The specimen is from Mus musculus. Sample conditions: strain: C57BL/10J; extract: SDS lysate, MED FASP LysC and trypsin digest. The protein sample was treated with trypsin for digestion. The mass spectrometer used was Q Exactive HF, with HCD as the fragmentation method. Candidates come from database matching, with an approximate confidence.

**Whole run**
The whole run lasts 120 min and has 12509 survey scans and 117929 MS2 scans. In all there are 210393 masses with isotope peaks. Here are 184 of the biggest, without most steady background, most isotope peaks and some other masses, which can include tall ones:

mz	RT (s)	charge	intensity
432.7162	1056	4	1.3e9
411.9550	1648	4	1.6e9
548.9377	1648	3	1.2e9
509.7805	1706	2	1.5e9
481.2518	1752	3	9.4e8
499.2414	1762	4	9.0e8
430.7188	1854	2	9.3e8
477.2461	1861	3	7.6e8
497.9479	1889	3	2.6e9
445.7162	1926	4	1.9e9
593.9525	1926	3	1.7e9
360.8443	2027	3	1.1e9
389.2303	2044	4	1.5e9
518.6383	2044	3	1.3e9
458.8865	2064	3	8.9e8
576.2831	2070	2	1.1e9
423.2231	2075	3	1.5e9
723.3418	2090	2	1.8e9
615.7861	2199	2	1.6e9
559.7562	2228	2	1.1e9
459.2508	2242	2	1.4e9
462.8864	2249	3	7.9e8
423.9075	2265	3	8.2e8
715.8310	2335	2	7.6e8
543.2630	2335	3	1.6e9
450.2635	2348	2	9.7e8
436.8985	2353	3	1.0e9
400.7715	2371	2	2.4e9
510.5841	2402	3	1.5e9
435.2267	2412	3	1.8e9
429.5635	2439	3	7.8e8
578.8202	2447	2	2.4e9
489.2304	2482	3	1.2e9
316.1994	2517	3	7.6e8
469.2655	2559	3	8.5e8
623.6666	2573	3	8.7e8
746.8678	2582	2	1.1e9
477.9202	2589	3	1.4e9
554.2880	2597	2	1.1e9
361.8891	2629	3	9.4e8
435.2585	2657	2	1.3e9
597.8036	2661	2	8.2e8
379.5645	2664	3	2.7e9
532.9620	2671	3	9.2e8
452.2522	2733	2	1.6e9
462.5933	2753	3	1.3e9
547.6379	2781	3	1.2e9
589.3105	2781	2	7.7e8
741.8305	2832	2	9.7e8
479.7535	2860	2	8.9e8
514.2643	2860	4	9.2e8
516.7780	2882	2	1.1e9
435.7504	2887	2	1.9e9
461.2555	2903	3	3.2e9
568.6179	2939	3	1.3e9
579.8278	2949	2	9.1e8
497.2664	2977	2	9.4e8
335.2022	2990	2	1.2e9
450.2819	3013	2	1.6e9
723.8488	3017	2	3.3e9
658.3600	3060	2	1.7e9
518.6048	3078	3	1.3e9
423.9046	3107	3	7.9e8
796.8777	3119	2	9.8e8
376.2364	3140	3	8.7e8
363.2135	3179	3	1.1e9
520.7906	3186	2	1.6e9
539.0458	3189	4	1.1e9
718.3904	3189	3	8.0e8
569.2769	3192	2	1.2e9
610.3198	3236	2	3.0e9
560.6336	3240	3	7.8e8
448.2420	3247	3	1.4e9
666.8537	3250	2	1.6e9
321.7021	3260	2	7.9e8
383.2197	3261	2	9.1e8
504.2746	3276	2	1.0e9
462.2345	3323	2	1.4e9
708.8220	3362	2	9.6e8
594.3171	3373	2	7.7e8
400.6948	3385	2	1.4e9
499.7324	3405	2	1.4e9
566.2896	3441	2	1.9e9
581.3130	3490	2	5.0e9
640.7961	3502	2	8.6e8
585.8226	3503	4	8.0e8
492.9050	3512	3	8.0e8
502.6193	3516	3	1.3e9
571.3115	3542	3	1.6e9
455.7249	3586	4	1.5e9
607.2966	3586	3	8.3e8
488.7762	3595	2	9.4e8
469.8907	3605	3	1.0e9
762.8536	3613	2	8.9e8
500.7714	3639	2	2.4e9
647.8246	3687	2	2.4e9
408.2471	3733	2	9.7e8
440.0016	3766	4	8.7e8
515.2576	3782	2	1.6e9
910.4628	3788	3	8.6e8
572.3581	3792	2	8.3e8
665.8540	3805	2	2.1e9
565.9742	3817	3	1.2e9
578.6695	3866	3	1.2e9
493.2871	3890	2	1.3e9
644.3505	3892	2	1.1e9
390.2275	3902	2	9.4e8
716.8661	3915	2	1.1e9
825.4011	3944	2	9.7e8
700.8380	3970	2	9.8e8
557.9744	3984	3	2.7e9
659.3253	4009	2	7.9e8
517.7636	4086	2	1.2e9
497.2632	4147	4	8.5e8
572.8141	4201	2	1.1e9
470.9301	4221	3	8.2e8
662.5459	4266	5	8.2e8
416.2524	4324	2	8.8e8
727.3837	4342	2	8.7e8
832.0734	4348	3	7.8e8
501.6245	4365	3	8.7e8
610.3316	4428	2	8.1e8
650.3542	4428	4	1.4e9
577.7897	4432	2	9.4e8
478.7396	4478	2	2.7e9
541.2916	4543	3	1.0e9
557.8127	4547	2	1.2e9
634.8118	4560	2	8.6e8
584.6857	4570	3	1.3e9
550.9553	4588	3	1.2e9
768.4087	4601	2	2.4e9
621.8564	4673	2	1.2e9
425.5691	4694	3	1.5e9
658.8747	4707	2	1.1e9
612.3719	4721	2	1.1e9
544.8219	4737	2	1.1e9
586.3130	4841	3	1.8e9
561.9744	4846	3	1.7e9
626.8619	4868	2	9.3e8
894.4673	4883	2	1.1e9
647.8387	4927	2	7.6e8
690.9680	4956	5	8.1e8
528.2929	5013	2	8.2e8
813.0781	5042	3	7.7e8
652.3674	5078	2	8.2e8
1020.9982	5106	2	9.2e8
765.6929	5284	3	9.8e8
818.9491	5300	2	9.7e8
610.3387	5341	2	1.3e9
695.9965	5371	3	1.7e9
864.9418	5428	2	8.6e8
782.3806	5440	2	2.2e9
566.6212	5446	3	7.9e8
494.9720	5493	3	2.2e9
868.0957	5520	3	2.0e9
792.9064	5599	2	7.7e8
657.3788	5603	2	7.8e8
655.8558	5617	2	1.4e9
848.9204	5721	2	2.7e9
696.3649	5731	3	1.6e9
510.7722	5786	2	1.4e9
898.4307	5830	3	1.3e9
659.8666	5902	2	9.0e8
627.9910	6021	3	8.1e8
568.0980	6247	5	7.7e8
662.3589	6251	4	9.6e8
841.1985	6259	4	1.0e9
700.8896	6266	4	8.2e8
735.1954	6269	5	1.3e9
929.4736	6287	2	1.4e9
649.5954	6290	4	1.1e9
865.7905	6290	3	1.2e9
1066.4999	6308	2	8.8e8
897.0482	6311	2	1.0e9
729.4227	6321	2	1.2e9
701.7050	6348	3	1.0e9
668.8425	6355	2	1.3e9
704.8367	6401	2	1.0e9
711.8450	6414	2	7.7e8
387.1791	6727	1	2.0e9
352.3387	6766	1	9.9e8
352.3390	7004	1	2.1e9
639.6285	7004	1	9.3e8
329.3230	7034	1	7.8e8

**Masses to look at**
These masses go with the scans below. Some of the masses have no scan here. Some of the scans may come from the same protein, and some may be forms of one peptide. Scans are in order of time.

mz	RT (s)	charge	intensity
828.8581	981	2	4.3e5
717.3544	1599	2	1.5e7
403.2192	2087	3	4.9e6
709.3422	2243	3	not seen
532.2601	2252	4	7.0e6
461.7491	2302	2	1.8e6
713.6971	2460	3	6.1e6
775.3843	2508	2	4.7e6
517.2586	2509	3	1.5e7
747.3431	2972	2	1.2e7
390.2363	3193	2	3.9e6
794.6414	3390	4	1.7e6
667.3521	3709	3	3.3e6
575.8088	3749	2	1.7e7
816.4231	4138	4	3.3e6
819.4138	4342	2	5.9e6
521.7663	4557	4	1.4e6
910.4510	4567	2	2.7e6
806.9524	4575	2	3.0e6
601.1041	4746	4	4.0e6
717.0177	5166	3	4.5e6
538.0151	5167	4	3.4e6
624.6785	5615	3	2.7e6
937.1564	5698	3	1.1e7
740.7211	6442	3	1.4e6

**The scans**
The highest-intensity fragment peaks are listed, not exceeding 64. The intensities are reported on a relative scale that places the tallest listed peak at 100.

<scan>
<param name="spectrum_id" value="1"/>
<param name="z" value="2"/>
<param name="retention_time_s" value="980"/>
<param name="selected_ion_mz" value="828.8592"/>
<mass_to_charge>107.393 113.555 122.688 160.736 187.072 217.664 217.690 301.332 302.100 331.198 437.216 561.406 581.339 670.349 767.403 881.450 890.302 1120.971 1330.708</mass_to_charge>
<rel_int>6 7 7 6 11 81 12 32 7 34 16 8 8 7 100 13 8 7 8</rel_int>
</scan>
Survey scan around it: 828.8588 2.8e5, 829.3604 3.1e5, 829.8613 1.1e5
Peak annotations:
187.072	b2
302.100	b3
331.198	y3
437.216	internal QNPP
670.349	y6
767.403	y7
881.450	y8
890.302	b9
Putative peptide: DADSGDSQNPPNQPSK
Confidence: 90%

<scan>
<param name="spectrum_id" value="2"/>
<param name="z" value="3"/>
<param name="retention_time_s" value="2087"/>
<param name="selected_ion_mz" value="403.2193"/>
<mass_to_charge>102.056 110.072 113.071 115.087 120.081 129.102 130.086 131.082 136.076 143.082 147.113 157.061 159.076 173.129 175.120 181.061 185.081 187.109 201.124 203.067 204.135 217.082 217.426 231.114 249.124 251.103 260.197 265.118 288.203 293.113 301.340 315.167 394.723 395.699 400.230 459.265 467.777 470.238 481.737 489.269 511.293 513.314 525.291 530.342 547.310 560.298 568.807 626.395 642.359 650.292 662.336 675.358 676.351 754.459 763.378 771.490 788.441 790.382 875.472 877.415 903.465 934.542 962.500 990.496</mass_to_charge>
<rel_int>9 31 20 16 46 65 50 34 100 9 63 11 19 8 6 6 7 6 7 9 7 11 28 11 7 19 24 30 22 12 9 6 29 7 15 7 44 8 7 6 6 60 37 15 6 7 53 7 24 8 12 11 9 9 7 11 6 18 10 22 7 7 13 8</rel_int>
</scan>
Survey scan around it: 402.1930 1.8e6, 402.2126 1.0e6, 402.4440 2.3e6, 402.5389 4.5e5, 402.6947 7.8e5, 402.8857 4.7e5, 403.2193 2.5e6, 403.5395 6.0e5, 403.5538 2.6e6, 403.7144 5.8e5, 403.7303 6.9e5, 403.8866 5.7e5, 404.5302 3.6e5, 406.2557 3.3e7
Peak annotations:
129.102	y1-H2O
130.086	y1-NH3
131.082	a2
136.076	imm Y
147.113	y1
159.076	b2
260.197	y2
459.265	y7-NH3++
467.777	y7++
525.291	y8++
560.298	y9-NH3++
568.807	y9++
626.395	y5-NH3
754.459	y6-NH3
771.490	y6
934.542	y7
Putative peptide: ASDYQRLNLK
Confidence: 99%

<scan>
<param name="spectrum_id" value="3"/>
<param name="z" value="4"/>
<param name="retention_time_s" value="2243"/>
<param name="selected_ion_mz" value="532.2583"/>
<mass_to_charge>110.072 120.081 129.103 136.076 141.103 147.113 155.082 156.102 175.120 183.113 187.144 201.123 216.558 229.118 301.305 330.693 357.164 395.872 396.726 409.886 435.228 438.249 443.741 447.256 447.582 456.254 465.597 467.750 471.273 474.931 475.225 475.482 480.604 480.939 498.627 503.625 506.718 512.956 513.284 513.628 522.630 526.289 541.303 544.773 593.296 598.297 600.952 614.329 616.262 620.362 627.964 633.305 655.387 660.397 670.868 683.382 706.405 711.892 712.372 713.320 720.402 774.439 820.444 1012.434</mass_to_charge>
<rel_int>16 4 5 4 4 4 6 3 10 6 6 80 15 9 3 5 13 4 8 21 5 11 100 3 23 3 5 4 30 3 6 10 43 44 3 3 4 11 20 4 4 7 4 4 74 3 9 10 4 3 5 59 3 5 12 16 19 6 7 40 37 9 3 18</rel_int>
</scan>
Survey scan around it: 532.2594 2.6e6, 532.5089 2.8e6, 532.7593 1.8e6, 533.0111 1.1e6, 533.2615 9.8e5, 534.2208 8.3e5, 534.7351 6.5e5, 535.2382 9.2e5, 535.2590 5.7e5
Peak annotations:
175.120	y1
201.123	a2
229.118	b2
330.693	y5++
435.228	y7-NH3++
443.741	y7++
544.773	y9++
593.296	y10++
598.297	internal PNRTE
600.952	y15+++
633.305	y16+++
713.320	internal PNRTED
Putative peptide: DLPNRTEDPSDPERTVER
Confidence: 90%

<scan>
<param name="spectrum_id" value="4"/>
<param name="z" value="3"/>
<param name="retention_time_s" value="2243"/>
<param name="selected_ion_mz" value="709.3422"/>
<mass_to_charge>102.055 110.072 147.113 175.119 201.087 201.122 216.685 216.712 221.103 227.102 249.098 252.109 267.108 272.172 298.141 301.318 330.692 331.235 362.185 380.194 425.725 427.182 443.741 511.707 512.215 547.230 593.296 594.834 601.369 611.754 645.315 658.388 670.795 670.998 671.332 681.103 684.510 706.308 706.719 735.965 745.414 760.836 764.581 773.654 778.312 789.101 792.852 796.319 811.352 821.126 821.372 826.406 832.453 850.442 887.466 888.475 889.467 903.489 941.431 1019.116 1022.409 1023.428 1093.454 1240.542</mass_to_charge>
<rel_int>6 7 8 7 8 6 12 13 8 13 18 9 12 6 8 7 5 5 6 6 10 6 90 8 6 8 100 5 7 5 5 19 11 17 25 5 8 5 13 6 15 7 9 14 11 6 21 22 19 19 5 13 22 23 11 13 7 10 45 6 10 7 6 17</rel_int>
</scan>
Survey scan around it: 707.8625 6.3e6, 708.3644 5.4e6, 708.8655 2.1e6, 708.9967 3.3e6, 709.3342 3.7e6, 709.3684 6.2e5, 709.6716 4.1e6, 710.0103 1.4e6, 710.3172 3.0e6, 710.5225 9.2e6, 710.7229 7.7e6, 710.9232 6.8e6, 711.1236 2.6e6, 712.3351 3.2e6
The same neutral mass as scan 3, in a different charge state and at about the same time. The peaks in common include scan 3's y1, y5++, y7++ and y10++.
Peak annotations:
102.055	imm E
175.119	y1
201.122	a2
330.692	y5++
443.741	y7++
593.296	y10++
670.998	y17+++
671.332	y17+++ isotope
826.406	b7
941.431	b8
1240.542	b11
Putative peptide: DLPNRTEDPSDPERTVER
Confidence: 90%

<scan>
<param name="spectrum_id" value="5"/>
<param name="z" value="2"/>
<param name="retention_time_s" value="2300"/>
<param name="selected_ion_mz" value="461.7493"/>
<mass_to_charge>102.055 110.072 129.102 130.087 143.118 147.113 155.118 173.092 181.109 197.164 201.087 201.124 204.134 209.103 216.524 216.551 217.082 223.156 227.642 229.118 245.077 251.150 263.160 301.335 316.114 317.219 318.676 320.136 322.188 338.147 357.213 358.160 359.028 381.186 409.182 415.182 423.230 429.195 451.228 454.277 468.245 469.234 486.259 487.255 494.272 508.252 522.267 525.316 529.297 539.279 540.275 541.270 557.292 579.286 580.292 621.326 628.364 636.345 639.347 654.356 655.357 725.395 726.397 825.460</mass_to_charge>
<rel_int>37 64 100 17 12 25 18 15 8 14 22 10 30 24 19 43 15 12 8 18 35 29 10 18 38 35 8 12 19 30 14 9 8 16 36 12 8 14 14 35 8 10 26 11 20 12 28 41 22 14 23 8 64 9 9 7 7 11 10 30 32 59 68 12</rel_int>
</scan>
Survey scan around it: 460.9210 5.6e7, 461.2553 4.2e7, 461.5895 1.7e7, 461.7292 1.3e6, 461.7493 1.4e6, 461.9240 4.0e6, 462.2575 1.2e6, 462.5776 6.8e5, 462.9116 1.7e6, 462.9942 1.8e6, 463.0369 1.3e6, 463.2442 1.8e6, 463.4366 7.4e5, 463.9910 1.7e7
Peak annotations: none
Putative peptide: no peptide assigned
Several fragments fit a peptide of similar m/z: KLDEAVAEAHLGK, 3+, precursor 460.92. Ions: y1 147.113, y2 204.134, y3 317.219, b3 357.213, y4 454.277, b4 486.259, y5 525.316, b5 557.292, y6 654.356, y7 725.395

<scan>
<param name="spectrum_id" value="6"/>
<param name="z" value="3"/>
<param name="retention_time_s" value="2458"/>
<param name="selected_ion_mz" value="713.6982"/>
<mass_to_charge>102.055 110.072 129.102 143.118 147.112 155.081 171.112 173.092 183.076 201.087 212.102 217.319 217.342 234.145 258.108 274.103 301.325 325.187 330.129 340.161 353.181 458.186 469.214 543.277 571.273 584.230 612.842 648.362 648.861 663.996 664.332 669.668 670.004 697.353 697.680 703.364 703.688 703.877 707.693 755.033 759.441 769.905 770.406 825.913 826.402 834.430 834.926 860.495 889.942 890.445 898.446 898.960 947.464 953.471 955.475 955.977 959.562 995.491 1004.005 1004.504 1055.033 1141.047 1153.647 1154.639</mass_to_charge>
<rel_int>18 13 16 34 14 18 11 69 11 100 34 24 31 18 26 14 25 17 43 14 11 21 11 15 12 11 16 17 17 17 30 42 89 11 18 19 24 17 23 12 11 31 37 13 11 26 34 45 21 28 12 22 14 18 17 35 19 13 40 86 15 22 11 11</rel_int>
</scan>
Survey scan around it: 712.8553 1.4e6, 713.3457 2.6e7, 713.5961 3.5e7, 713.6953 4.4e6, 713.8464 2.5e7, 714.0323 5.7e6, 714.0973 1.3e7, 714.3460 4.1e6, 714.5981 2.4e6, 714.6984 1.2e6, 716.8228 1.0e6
Peak annotations:
102.055	a1
129.102	y1-H2O
147.112	y1
173.092	a2
183.076	b2-H2O
201.087	b2
234.145	y2
258.108	b3
543.277	y11++
707.693	p-H2O+++
834.430	y8
898.446	b10
953.471	b20++
Putative peptide: [Acetyl]-SAGASATGPRRGPPGLEEATSK
Confidence: 90%
Likely co-fragmented peptide: AEEAGIGDTPNQEDQAAGHVTQARVASK, 4+, precursor 713.35. Ions: b3 330.129, b5 458.186, b6 571.273, y7 759.441, y8 860.495, y9 959.562, y11 1153.647

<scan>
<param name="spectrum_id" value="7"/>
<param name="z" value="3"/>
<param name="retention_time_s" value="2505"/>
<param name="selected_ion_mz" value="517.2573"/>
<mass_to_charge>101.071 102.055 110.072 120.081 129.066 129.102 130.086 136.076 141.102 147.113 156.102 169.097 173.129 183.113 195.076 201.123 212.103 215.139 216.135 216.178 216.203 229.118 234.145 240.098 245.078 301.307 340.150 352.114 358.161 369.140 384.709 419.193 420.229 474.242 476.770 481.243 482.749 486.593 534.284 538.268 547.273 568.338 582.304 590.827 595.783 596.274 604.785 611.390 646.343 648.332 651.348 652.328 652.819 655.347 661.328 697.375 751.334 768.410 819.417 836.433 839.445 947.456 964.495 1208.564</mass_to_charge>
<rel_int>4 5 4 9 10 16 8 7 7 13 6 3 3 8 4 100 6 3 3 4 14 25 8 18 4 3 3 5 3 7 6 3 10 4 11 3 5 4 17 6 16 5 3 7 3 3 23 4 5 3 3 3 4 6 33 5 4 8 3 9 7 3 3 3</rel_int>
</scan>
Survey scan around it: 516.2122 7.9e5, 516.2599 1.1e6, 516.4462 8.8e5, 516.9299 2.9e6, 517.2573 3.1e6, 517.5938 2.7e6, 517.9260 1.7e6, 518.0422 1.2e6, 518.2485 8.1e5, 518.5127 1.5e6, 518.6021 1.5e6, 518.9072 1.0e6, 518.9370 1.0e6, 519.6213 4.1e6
Peak annotations:
101.071	imm Q
102.055	imm E
120.081	imm F
129.102	y1-H2O
130.086	y1-NH3
147.113	y1
201.123	a2
216.135	y2-H2O
229.118	b2
234.145	y2
245.078	internal DE
340.150	internal IDE-H2O
358.161	internal IDE
474.242	y8-NH3++
482.749	y8++
538.268	y9-H2O++
547.273	y9++
595.783	y10-H2O++
596.274	y10-NH3++
604.785	y10++
652.328	y11-H2O++
652.819	y11-NH3++
661.328	y11++
819.417	y7-NH3
836.433	y7
964.495	y8
1208.564	y10
Putative peptide: DIIDEQGQRNFSK
Confidence: 99%

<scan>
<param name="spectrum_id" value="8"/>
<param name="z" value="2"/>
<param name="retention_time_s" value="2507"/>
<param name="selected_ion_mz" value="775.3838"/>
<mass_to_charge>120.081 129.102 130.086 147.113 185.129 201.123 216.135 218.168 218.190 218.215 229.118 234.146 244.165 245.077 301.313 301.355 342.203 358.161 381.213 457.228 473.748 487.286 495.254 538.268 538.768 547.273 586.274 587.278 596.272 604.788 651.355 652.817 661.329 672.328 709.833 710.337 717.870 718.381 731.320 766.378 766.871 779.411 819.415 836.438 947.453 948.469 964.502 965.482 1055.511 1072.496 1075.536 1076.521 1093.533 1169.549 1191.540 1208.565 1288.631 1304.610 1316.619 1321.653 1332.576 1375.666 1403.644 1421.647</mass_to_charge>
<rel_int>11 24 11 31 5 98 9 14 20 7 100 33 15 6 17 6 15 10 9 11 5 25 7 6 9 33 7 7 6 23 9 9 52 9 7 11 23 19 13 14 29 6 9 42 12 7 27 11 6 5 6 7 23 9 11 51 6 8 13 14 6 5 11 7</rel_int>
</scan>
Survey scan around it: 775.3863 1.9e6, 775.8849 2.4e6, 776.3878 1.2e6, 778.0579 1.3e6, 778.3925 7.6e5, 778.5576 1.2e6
The same neutral mass as scan 7, in a different charge state and at about the same time. Shared peaks include scan 7's y1, y2, y7, y8, y9++, y10, y10++ and y11++.
Peak annotations:
120.081	imm F
129.102	y1-H2O
130.086	y1-NH3
147.113	y1
201.123	a2
216.135	y2-H2O
229.118	b2
234.146	y2
245.077	internal DE
342.203	b3
358.161	internal IDE
381.213	y3
457.228	b4
473.748	y8-H2O++
495.254	y4
538.268	y9-H2O++
538.768	y9-NH3++
547.273	y9++
586.274	b5
596.272	y10-NH3++
604.788	y10++
651.355	y5
652.817	y11-NH3++
661.329	y11++
717.870	y12++
766.378	p-H2O++
766.871	p-NH3++
779.411	y6
819.415	y7-NH3
836.438	y7
947.453	y8-NH3
964.502	y8
1055.511	b9
1075.536	y9-H2O
1076.521	y9-NH3
1093.533	y9
1169.549	b10
1191.540	y10-NH3
1208.565	y10
1288.631	a11
1304.610	y11-NH3
1316.619	b11
1321.653	y11
1375.666	a12
1403.644	b12
Putative peptide: DIIDEQGQRNFSK
Confidence: 99%

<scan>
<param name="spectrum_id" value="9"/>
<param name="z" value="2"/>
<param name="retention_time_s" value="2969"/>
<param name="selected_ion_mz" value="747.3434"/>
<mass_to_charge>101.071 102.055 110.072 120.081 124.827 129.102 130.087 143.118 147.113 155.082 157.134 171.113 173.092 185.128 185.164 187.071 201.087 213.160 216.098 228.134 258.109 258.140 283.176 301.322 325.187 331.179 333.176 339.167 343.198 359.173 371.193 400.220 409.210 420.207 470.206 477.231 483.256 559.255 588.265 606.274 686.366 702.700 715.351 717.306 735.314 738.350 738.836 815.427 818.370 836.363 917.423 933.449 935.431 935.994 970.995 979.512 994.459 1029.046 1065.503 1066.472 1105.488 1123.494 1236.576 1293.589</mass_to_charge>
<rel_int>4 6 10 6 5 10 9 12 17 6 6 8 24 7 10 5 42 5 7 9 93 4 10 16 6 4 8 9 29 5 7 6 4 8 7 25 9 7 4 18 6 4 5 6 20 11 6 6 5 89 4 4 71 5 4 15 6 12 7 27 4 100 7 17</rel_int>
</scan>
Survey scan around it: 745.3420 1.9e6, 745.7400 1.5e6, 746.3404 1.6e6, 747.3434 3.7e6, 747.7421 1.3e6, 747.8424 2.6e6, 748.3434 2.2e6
Peak annotations:
102.055	imm E
129.102	y1-H2O
130.087	y1-NH3
143.118	internal GL-CO
147.113	y1
171.113	internal GL
173.092	a2
187.071	internal EG
201.087	b2
228.134	internal GLG
258.109	b3
333.176	y3
343.198	a4
359.173	internal GLGM
371.193	b4
420.207	y4
477.231	y5
559.255	b6
588.265	y6-H2O
606.274	y6
717.306	y7-H2O
735.314	y7
738.836	p-NH3++
836.363	y8
917.423	y9-H2O
935.431	y9
1066.472	y10
1105.488	y11-H2O
1123.494	y11
1236.576	y12
1293.589	y13
Putative peptide: AEGLGMVTEEGSGEK
Confidence: 99%

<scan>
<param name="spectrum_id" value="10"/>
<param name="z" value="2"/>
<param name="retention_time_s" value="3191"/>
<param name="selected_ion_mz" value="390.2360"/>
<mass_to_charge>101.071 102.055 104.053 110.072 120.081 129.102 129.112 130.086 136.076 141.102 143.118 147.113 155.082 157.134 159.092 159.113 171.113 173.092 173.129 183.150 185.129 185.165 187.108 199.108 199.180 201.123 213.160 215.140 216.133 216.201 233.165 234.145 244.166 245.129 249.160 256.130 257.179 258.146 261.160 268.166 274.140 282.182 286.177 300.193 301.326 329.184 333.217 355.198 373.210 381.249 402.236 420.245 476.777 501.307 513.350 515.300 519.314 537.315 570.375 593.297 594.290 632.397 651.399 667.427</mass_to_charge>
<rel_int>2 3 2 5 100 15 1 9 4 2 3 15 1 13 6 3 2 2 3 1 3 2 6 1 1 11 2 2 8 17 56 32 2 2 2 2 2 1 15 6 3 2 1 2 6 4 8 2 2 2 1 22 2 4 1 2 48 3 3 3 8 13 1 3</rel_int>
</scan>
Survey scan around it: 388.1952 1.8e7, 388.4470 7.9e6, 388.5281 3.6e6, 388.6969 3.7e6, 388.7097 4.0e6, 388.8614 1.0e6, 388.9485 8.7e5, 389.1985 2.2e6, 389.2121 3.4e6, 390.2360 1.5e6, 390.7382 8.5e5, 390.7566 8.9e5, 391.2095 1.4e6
Peak annotations:
120.081	imm F
129.102	y1-H2O
130.086	y1-NH3
147.113	y1
159.113	internal VS-CO
185.165	internal LV-CO
187.108	internal VS
213.160	internal LV
216.133	y2-H2O
233.165	a2
234.145	y2
256.130	internal SVS-H2O
261.160	b2
268.166	internal VSV-H2O
274.140	internal SVS
282.182	internal LVS-H2O
286.177	internal VSV
300.193	internal LVS
373.210	internal VSVS
402.236	y4-H2O
420.245	y4
501.307	y5-H2O
519.314	y5
632.397	y6
Putative peptide: FLVSVSK
Confidence: 99%

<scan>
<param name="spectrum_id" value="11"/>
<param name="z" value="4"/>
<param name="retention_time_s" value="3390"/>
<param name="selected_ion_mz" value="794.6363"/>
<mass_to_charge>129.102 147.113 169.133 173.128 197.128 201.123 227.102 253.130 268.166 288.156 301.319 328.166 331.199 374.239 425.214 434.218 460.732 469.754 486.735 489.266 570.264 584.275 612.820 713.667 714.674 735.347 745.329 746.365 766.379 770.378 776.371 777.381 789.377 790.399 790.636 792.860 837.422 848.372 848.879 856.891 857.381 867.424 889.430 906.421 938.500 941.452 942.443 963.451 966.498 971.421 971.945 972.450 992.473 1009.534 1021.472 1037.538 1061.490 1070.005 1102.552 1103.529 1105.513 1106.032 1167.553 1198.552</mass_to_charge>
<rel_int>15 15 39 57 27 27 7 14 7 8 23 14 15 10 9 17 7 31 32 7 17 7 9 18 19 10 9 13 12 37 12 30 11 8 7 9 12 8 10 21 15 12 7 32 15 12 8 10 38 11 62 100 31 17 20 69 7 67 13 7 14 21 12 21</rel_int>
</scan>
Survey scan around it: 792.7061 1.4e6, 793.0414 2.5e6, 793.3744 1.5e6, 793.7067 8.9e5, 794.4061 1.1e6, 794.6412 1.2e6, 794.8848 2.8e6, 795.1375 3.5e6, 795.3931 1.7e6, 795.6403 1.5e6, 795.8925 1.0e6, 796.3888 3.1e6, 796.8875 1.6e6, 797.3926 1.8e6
Peak annotations:
129.102	y1-H2O
147.113	y1
169.133	internal PV-CO
173.128	a2
197.128	internal PV
201.123	b2
227.102	internal PE
268.166	internal PVA
288.156	b3
328.166	internal PVM
374.239	y3
425.214	b8-H2O++
434.218	b8++
486.735	y8++
489.266	y4
713.667	y18+++
735.347	y12++
746.365	y6
770.378	b7
792.860	y13++
848.372	y14-NH3++
848.879	y14-NH3++ isotope
856.891	y14++
867.424	b8
906.421	y15++
938.500	a9
966.498	b9
971.945	y16++
972.450	y8
992.473	y26+++
1009.534	a10
1021.472	y17++
1037.538	b10
1061.490	y18-NH3++
1070.005	y18++
1102.552	b20++
1105.513	y19++
1198.552	y10
Putative peptide: TVSPRNDPVAPVMVQDRDPEPEQEDQVK
Confidence: 99%

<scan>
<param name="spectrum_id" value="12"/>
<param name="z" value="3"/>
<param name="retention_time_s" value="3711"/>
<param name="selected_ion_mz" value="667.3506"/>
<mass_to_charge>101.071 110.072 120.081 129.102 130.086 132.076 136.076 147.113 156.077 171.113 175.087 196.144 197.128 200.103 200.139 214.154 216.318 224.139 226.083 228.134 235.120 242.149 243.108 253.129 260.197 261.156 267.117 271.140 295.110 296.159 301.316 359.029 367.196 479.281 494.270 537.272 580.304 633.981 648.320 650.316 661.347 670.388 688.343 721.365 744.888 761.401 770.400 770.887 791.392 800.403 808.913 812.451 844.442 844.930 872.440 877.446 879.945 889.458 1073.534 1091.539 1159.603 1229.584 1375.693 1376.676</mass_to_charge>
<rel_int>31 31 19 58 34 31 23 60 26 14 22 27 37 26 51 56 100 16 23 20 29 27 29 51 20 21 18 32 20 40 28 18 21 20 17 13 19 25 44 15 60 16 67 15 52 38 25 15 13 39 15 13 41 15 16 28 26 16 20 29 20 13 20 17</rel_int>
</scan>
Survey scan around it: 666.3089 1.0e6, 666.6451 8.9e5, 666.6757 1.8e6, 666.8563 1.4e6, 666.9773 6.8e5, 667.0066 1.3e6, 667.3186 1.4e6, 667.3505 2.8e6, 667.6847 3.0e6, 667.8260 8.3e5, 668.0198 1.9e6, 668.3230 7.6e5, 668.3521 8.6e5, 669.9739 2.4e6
Peak annotations:
101.071	a1
129.102	y1-H2O
130.086	y1-NH3
147.113	y1
214.154	a2
224.139	b2-H2O
242.149	b2
261.156	y2
271.140	internal AAQ
296.159	b3-NH3
367.196	b4-NH3
479.281	y8++
494.270	b5-H2O
580.304	y10++
661.347	p-H2O+++
688.343	y12++
744.888	y13++
800.403	y14-NH3++
808.913	y14++
844.442	y15++
879.945	y16++
1159.603	y10
1375.693	y12
Putative peptide: QLAAQISESDLNERLANK
Confidence: 99%

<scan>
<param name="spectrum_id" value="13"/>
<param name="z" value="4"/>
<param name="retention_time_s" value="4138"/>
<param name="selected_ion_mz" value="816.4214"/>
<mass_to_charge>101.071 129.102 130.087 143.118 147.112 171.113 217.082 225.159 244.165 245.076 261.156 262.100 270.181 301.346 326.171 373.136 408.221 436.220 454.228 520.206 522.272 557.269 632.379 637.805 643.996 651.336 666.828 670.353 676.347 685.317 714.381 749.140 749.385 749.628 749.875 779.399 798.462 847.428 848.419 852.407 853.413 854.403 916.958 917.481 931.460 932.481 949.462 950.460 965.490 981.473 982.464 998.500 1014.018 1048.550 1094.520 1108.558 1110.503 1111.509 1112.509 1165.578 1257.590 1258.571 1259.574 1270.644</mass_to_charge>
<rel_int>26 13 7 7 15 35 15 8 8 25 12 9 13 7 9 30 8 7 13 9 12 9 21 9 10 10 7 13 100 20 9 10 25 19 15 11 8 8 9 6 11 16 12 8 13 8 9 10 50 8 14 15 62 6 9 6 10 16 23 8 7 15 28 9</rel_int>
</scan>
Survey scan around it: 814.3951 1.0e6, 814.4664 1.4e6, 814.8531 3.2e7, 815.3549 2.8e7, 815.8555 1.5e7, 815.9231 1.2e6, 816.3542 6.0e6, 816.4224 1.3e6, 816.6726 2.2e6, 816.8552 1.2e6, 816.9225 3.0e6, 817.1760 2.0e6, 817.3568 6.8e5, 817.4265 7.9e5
Peak annotations:
101.071	imm Q
129.102	y1-H2O
130.087	y1-NH3
143.118	a2
147.112	y1
171.113	b2
270.181	b3
326.171	internal PLD
454.228	internal PTGPT
522.272	y14+++
643.996	y19+++
676.347	y20+++
714.381	y13++
847.428	y25+++
916.958	y18++
965.490	y19++
998.500	y30+++
1014.018	y20++
1165.578	y23++
1270.644	y25++
Putative peptide: VAVPTGPTPLDSTPPGGGPHPLTGQEEARAVEK
Confidence: 90%
Likely co-fragmented peptide: DEQFEQCVQNFNK, 2+, precursor 814.85. Ions: b2 245.076, y2 261.156, b3 373.136, y3 408.221, b4 520.206, y7 852.407

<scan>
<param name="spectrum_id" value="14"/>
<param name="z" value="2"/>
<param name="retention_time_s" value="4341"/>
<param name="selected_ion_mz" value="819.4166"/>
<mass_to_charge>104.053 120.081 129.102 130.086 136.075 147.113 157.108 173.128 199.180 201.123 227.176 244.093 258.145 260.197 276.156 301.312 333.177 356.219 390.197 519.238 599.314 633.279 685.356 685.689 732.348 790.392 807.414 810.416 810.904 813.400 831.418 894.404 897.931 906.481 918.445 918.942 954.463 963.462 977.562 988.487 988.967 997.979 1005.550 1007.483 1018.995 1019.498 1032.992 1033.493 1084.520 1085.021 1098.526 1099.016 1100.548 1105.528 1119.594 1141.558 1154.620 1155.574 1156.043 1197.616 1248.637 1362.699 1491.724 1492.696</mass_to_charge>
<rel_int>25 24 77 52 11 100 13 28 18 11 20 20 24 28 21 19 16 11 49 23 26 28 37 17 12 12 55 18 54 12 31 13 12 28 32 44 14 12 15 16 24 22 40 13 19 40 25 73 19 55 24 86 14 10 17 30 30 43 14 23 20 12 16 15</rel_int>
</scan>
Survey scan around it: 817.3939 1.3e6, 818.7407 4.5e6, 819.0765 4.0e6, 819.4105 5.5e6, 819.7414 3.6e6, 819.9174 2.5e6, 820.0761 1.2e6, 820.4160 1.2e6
Peak annotations:
120.081	imm F
129.102	y1-H2O
130.086	y1-NH3
147.113	y1
244.093	internal EGG
258.145	y2-H2O
276.156	y2
333.177	y3
390.197	y4
519.238	y5
633.279	y6
732.348	y7
790.392	b6-NH3
807.414	b6
810.416	p-H2O++
810.904	p-NH3++
813.400	y8-H2O
831.418	y8
906.481	b7
977.562	a8
1005.550	b8
1119.594	b9
1248.637	b10
1491.724	b13
Putative peptide: RQFIFDVVNEGGEK
Confidence: 99%

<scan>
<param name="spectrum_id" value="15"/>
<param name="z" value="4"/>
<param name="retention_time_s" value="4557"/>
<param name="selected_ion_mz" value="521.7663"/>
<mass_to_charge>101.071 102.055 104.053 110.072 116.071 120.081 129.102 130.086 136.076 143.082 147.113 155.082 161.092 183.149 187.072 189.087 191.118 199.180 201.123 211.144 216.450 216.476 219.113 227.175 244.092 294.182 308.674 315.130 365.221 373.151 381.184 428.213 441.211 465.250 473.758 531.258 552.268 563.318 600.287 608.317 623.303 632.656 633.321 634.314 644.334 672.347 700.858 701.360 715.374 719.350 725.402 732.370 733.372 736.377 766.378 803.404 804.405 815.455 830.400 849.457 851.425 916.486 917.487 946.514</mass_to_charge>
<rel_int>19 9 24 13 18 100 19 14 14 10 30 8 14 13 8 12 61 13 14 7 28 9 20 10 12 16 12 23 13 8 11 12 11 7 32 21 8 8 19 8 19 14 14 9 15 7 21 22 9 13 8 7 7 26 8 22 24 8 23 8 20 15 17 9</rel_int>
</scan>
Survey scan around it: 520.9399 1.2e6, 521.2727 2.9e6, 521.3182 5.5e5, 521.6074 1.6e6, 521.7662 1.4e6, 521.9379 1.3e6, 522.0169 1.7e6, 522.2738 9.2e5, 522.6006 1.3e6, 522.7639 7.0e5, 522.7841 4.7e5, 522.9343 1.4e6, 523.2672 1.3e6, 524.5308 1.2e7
Peak annotations:
104.053	imm M
110.072	imm H
116.071	y2-NH3++
120.081	imm F
129.102	y1-H2O
130.086	y1-NH3
147.113	y1
161.092	a2
189.087	b2
294.182	y5-H2O++
632.656	y17+++
672.347	y11++
700.858	y12++
701.360	y12++ isotope
766.378	y13++
851.425	y15++
Putative peptide: STPPGLMGCDNIHRLPFTK
Confidence: 90%

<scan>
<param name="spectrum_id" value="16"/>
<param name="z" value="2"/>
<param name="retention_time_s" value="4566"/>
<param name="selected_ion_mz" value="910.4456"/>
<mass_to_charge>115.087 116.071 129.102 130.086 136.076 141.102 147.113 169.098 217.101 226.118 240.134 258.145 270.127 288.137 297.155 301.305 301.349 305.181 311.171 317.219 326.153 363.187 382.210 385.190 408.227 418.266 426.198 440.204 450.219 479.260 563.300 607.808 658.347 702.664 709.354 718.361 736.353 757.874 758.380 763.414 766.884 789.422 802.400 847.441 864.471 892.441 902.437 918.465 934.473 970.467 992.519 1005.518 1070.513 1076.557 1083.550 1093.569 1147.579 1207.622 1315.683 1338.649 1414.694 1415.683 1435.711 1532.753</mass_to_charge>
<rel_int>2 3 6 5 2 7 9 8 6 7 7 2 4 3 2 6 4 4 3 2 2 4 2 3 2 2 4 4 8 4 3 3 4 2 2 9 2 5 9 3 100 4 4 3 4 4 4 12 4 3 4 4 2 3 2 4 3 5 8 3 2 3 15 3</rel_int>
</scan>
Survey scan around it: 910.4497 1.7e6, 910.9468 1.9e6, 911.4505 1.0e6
Peak annotations:
129.102	y1-H2O
130.086	y1-NH3
141.102	internal AP-CO
147.113	y1
169.098	internal AP
217.101	b2
258.145	y2-H2O
270.127	b3-H2O
288.137	b3
326.153	internal PPM
363.187	y3
385.190	b4
450.219	y4
563.300	y5
709.354	y13-H2O++
718.361	y13++
757.874	y14-H2O++
758.380	y14-NH3++
763.414	y7
766.884	y14++
802.400	y15++
847.441	y8-NH3
864.471	y8
992.519	y9
1076.557	y10-NH3
1093.569	y10
1207.622	y11
1338.649	y12
1435.711	y13
1532.753	y14
Putative peptide: LCAPPMNTQTSLLSSEK
Confidence: 99%

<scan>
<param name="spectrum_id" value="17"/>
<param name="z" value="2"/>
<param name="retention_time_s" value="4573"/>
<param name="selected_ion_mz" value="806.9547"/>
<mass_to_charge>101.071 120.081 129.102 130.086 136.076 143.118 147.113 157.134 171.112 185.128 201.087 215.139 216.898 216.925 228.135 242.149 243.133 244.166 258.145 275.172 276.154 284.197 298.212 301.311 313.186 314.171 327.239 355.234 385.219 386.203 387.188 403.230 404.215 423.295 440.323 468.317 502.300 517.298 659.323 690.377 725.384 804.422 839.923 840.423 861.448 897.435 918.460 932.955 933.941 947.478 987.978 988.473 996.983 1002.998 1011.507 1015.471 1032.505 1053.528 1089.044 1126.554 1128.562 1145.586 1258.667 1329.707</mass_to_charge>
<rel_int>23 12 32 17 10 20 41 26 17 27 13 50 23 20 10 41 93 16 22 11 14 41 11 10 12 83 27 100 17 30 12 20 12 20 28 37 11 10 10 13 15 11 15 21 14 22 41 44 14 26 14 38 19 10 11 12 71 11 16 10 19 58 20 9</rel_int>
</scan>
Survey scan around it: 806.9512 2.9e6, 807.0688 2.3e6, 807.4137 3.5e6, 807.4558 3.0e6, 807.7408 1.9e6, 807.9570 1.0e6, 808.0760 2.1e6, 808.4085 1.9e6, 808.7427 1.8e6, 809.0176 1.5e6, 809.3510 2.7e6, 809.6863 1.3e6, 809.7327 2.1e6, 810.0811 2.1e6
Peak annotations:
101.071	imm Q
129.102	y1-H2O
130.086	y1-NH3
143.118	a2
147.113	y1
157.134	internal IA-CO
171.112	b2
185.128	internal IA
228.135	internal LN
242.149	internal GIA
258.145	y2-NH3
275.172	y2
284.197	b3
298.212	internal IAI
327.239	a4
355.234	b4
385.219	y3-H2O
386.203	y3-NH3
403.230	y3
440.323	a5
468.317	b5
502.300	y4
690.377	y6
804.422	y7
861.448	y8
918.460	y9
1015.471	y10-NH3
1032.505	y10
1128.562	y11-NH3
1145.586	y11
1258.667	y12
1329.707	y13
Putative peptide: LGIAILNGGNSTVQQK
Confidence: 99%

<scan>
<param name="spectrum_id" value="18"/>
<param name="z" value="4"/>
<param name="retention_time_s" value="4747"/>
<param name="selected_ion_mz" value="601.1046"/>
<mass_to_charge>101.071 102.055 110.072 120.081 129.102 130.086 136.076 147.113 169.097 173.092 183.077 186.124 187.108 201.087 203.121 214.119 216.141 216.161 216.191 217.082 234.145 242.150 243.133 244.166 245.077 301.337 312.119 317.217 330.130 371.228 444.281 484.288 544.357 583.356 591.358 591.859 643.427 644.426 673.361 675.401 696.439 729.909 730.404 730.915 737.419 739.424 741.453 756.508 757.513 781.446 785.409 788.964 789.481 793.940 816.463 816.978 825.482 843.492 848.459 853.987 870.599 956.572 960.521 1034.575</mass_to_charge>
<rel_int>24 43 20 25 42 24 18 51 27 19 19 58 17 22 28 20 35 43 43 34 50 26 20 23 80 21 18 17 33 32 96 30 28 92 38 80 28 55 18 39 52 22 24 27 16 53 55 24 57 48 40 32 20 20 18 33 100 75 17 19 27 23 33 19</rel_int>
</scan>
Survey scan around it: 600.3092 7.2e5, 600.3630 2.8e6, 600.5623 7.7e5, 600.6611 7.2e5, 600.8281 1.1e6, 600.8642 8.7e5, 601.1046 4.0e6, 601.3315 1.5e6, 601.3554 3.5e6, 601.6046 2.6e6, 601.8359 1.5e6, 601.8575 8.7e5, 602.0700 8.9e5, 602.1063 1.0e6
Peak annotations:
101.071	imm Q
102.055	a1
129.102	y1-H2O
130.086	y1-NH3
147.113	y1
234.145	y2
371.228	y7++
444.281	y4
484.288	b4
583.356	b5
675.401	y12++
696.439	b6
730.915	y13-NH3++
739.424	y13++
741.453	y7
781.446	b13++
788.964	y14++
825.482	b7
Putative peptide: ERVVVLEVQQRPQVPSIPISK
Confidence: 99%

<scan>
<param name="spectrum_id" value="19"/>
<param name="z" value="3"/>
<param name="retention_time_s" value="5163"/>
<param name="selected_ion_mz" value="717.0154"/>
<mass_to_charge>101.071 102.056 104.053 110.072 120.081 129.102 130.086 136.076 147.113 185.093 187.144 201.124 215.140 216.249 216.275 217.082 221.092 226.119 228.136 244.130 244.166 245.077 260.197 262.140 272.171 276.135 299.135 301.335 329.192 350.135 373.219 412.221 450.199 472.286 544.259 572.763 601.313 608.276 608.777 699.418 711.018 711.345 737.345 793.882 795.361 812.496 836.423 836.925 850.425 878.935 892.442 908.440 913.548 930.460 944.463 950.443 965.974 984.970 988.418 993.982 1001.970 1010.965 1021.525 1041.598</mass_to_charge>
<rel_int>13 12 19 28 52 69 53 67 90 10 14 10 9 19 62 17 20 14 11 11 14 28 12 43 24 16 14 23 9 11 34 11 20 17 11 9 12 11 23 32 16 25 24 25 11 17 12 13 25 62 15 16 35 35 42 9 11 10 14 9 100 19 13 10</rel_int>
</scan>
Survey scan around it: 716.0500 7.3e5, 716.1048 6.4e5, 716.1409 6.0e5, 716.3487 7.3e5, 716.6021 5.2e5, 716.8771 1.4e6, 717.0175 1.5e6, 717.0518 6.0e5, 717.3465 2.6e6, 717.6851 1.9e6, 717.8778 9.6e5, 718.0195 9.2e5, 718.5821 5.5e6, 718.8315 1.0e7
Peak annotations:
102.056	imm E
104.053	imm M
120.081	imm F
129.102	y1-H2O
130.086	y1-NH3
136.076	imm Y
147.113	y1
201.124	internal IS
217.082	internal SE
221.092	b2
244.130	y2-H2O
262.140	y2
350.135	b3
450.199	y4
572.763	b9++
711.018	p-H2O+++
711.345	p-NH3+++
737.345	b12++
793.882	b13++
850.425	b14++
878.935	b15++
892.442	y8
944.463	b16++
984.970	y17-NH3++
988.418	b8
1001.970	b17++
Putative peptide: YGEFYGRDRISELLGMDK
Confidence: 99%

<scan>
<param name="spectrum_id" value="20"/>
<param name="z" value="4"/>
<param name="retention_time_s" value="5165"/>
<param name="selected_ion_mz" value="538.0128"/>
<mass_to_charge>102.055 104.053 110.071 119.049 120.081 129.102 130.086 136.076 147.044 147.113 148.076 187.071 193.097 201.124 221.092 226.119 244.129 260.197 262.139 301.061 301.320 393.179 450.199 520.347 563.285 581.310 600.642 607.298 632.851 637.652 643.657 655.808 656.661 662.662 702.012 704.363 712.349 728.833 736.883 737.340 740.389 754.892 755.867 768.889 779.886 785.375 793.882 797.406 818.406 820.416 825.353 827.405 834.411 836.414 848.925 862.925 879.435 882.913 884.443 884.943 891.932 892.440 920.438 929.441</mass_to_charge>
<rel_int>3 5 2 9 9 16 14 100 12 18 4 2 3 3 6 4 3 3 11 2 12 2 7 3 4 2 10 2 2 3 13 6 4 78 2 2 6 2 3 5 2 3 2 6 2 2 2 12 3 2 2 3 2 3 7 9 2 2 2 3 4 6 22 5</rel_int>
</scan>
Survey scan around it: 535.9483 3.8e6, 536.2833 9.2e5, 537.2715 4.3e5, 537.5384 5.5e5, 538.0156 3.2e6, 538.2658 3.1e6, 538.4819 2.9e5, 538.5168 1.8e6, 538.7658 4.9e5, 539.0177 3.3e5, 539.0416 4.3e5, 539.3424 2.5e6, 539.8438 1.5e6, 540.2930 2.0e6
The same neutral mass as scan 19, in a different charge state and at about the same time. Recurring here: scan 19's b2, b12++, b13++, y1, y2, y4 and y8.
Peak annotations:
102.055	imm E
104.053	imm M
120.081	imm F
129.102	y1-H2O
130.086	y1-NH3
136.076	imm Y
147.113	y1
187.071	internal GE
193.097	a2
201.124	internal IS
221.092	b2
244.129	y2-H2O
262.139	y2
393.179	y3
450.199	y4
563.285	y5
581.310	y10++
600.642	y15+++
643.657	y16+++
662.662	y17+++
728.833	b12-NH3++
736.883	y13-NH3++
737.340	b12++
785.375	b13-NH3++
793.882	b13++
818.406	y14-NH3++
892.440	y8
Putative peptide: YGEFYGRDRISELLGMDK
Confidence: 99%

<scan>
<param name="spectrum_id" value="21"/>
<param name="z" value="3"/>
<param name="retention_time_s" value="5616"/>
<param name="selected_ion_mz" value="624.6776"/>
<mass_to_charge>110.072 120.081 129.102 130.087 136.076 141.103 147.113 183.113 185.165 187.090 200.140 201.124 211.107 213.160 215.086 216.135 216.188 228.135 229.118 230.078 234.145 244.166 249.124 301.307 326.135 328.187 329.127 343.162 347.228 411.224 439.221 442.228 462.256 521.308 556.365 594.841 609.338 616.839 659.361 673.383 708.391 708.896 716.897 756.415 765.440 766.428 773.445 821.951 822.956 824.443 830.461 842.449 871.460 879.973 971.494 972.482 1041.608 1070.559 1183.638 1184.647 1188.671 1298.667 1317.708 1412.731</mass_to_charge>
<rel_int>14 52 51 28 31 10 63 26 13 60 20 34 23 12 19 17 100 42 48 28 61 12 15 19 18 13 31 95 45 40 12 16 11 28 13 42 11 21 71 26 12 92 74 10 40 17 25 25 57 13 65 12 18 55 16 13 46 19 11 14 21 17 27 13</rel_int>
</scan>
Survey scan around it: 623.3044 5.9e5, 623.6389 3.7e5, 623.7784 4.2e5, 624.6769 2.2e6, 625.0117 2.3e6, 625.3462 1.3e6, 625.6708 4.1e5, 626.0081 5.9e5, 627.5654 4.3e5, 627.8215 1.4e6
Peak annotations:
120.081	imm F
129.102	y1-H2O
130.087	y1-NH3
147.113	y1
183.113	internal LS-H2O
185.165	internal LV-CO
200.140	a2
201.124	internal LS
211.107	b2-NH3
213.160	internal LV
216.135	y2-H2O
228.135	b2
229.118	internal DL
230.078	internal ND
234.145	y2
326.135	b3-NH3
328.187	internal DLV
343.162	b3
347.228	y3
439.221	b4-NH3
442.228	internal NDLV
462.256	y4
521.308	y9++
594.841	y10++
659.361	y11++
708.896	y12++
765.440	y13++
822.956	y14++
871.460	y15-NH3++
879.973	y15++
1041.608	y9
1183.638	b10
1184.647	b10 isotope
1188.671	y10
1317.708	y11
Putative peptide: INDLVEFPVRNLDLSK
Confidence: 99%

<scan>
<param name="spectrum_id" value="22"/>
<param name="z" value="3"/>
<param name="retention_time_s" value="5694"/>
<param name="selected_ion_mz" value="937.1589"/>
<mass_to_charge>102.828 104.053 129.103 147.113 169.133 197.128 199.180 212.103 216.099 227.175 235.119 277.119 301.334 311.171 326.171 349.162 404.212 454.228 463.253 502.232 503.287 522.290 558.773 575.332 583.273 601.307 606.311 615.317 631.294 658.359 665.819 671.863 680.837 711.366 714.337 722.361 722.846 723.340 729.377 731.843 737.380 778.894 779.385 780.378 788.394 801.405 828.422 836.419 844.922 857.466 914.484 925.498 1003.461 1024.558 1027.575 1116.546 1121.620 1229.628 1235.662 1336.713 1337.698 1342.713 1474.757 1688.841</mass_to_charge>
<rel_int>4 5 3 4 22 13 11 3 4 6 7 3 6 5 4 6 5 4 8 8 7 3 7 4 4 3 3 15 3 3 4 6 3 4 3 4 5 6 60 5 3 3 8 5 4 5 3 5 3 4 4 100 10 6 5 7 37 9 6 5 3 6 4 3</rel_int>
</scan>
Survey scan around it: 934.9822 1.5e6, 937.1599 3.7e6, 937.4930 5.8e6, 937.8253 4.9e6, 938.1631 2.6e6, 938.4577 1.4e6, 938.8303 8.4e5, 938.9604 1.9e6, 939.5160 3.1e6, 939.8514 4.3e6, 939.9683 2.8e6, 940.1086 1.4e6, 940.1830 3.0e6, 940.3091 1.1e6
Peak annotations:
104.053	imm M
129.103	y1-H2O
147.113	y1
169.133	internal PV-CO
197.128	internal PV
199.180	a2
212.103	internal NP
216.099	internal TN
227.175	b2
235.119	internal PH
311.171	internal NPV
326.171	internal VPE
349.162	internal PHN
404.212	y3
454.228	internal PEVQ
463.253	y8++
503.287	y4
522.290	internal PVPEV
575.332	b5
583.273	internal PEVQE
606.311	b12-H2O++
615.317	b12++
631.294	internal PHNPNA
671.863	b13++
711.366	y6-H2O
729.377	y6
737.380	b14++
778.894	b15-H2O++
779.385	b15-NH3++
836.419	b16-NH3++
844.922	b16++
857.466	b8
914.484	b9
925.498	y8
1024.558	y9
1027.575	b10
1121.620	y10
1229.628	b12
1235.662	y11
1336.713	y12
1342.713	b13
1688.841	b16
Putative peptide: LIPHNPNAGLSDLMTNPVPVPEVQEK
Confidence: 99%

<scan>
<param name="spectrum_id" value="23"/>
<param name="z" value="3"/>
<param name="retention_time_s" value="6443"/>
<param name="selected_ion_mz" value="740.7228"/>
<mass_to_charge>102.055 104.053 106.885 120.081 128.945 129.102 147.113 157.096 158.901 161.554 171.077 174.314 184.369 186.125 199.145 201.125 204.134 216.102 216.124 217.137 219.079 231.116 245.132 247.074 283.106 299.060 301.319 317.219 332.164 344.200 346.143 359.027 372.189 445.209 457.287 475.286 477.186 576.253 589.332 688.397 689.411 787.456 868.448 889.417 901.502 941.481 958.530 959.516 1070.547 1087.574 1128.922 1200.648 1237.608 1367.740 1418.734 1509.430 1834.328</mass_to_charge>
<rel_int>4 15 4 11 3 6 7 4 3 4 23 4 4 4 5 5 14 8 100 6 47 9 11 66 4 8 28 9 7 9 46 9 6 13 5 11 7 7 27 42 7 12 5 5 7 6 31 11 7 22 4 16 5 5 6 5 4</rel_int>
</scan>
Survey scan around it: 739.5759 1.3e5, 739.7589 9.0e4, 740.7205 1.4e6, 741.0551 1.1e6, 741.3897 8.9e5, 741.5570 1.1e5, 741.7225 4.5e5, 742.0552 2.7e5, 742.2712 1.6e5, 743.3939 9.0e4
Peak annotations:
102.055	imm E
104.053	imm M
129.102	y1-H2O
147.113	y1
186.125	y2-H2O
199.145	internal VV
201.125	y4-NH3++
204.134	y2
217.137	internal ML-CO
219.079	a2
231.116	internal MV
245.132	internal ML
247.074	b2
317.219	y3
332.164	internal LSM
344.200	internal VML
346.143	b3
372.189	internal VNGT
445.209	b4
457.287	internal VMLL
475.286	y5
576.253	b5
589.332	y6
688.397	y7
787.456	y8
901.502	y9
958.530	y10
1070.547	y11-NH3
1087.574	y11
1200.648	y12
1418.734	y14
Putative peptide: DMVVMLLSMLEGNVVNGTIGK
Confidence: 99%

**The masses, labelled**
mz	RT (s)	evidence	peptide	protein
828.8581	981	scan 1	DADSGDSQNPPNQPSK	Tgoln1 (or a close relative)
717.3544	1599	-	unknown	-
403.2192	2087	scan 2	ASDYQRLNLK	Tgoln1 (or a close relative)
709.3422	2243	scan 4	DLPNRTEDPSDPERTVER	Ryr2
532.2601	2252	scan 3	DLPNRTEDPSDPERTVER	Ryr2
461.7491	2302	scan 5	unknown	-
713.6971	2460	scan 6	[Acetyl]-SAGASATGPRRGPPGLEEATSK	Usp19
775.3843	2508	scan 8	DIIDEQGQRNFSK	Ryr2
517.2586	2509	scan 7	DIIDEQGQRNFSK	Ryr2
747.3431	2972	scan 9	AEGLGMVTEEGSGEK	Ryr2
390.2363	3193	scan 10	FLVSVSK	Usp19
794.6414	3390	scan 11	TVSPRNDPVAPVMVQDRDPEPEQEDQVK	Usp19
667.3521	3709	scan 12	QLAAQISESDLNERLANK	Ryr2
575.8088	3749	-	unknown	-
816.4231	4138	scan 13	VAVPTGPTPLDSTPPGGGPHPLTGQEEARAVEK	Usp19
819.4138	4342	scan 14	RQFIFDVVNEGGEK	Ryr2
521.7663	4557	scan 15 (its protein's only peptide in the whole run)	STPPGLMGCDNIHRLPFTK	Arhgap32 (rests on one peptide)
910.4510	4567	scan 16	LCAPPMNTQTSLLSSEK	Usp19
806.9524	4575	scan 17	LGIAILNGGNSTVQQK	Ryr2
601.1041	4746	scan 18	ERVVVLEVQQRPQVPSIPISK	Usp19
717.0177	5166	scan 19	YGEFYGRDRISELLGMDK	Ryr2
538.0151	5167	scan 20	YGEFYGRDRISELLGMDK	Ryr2
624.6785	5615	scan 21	INDLVEFPVRNLDLSK	Usp19
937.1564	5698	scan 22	LIPHNPNAGLSDLMTNPVPVPEVQEK	Ryr2
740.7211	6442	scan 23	DMVVMLLSMLEGNVVNGTIGK	Ryr2

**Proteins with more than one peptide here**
- Scans 1 and 2: 2 peptides of Trans-Golgi network integral membrane protein 1 (Tgoln1, Q62313). These scans cover residues 25-40 and 343-352 of its 353 residues. Each could also come from a close relative.
- Scans 3, 4, 7, 8, 9, 12, 14, 17, 19, 20, 22 and 23: 9 peptides of Ryanodine receptor 2 (Ryr2, E9Q401). These scans cover residues 3532-3549, 3760-3775, 3813-3827, 3895-3907, 3976-3996, 4169-4182, 4200-4217, 4392-4417 and 4656-4673 of its 4966 residues.
- Scans 6, 10, 11, 13, 16, 18 and 21: 7 peptides of Ubiquitin carboxyl-terminal hydrolase 19 (Usp19, Q3UJD6). These scans cover residues 2-23, 247-263, 273-300, 437-469, 741-747, 812-832 and 1163-1178 of its 1360 residues.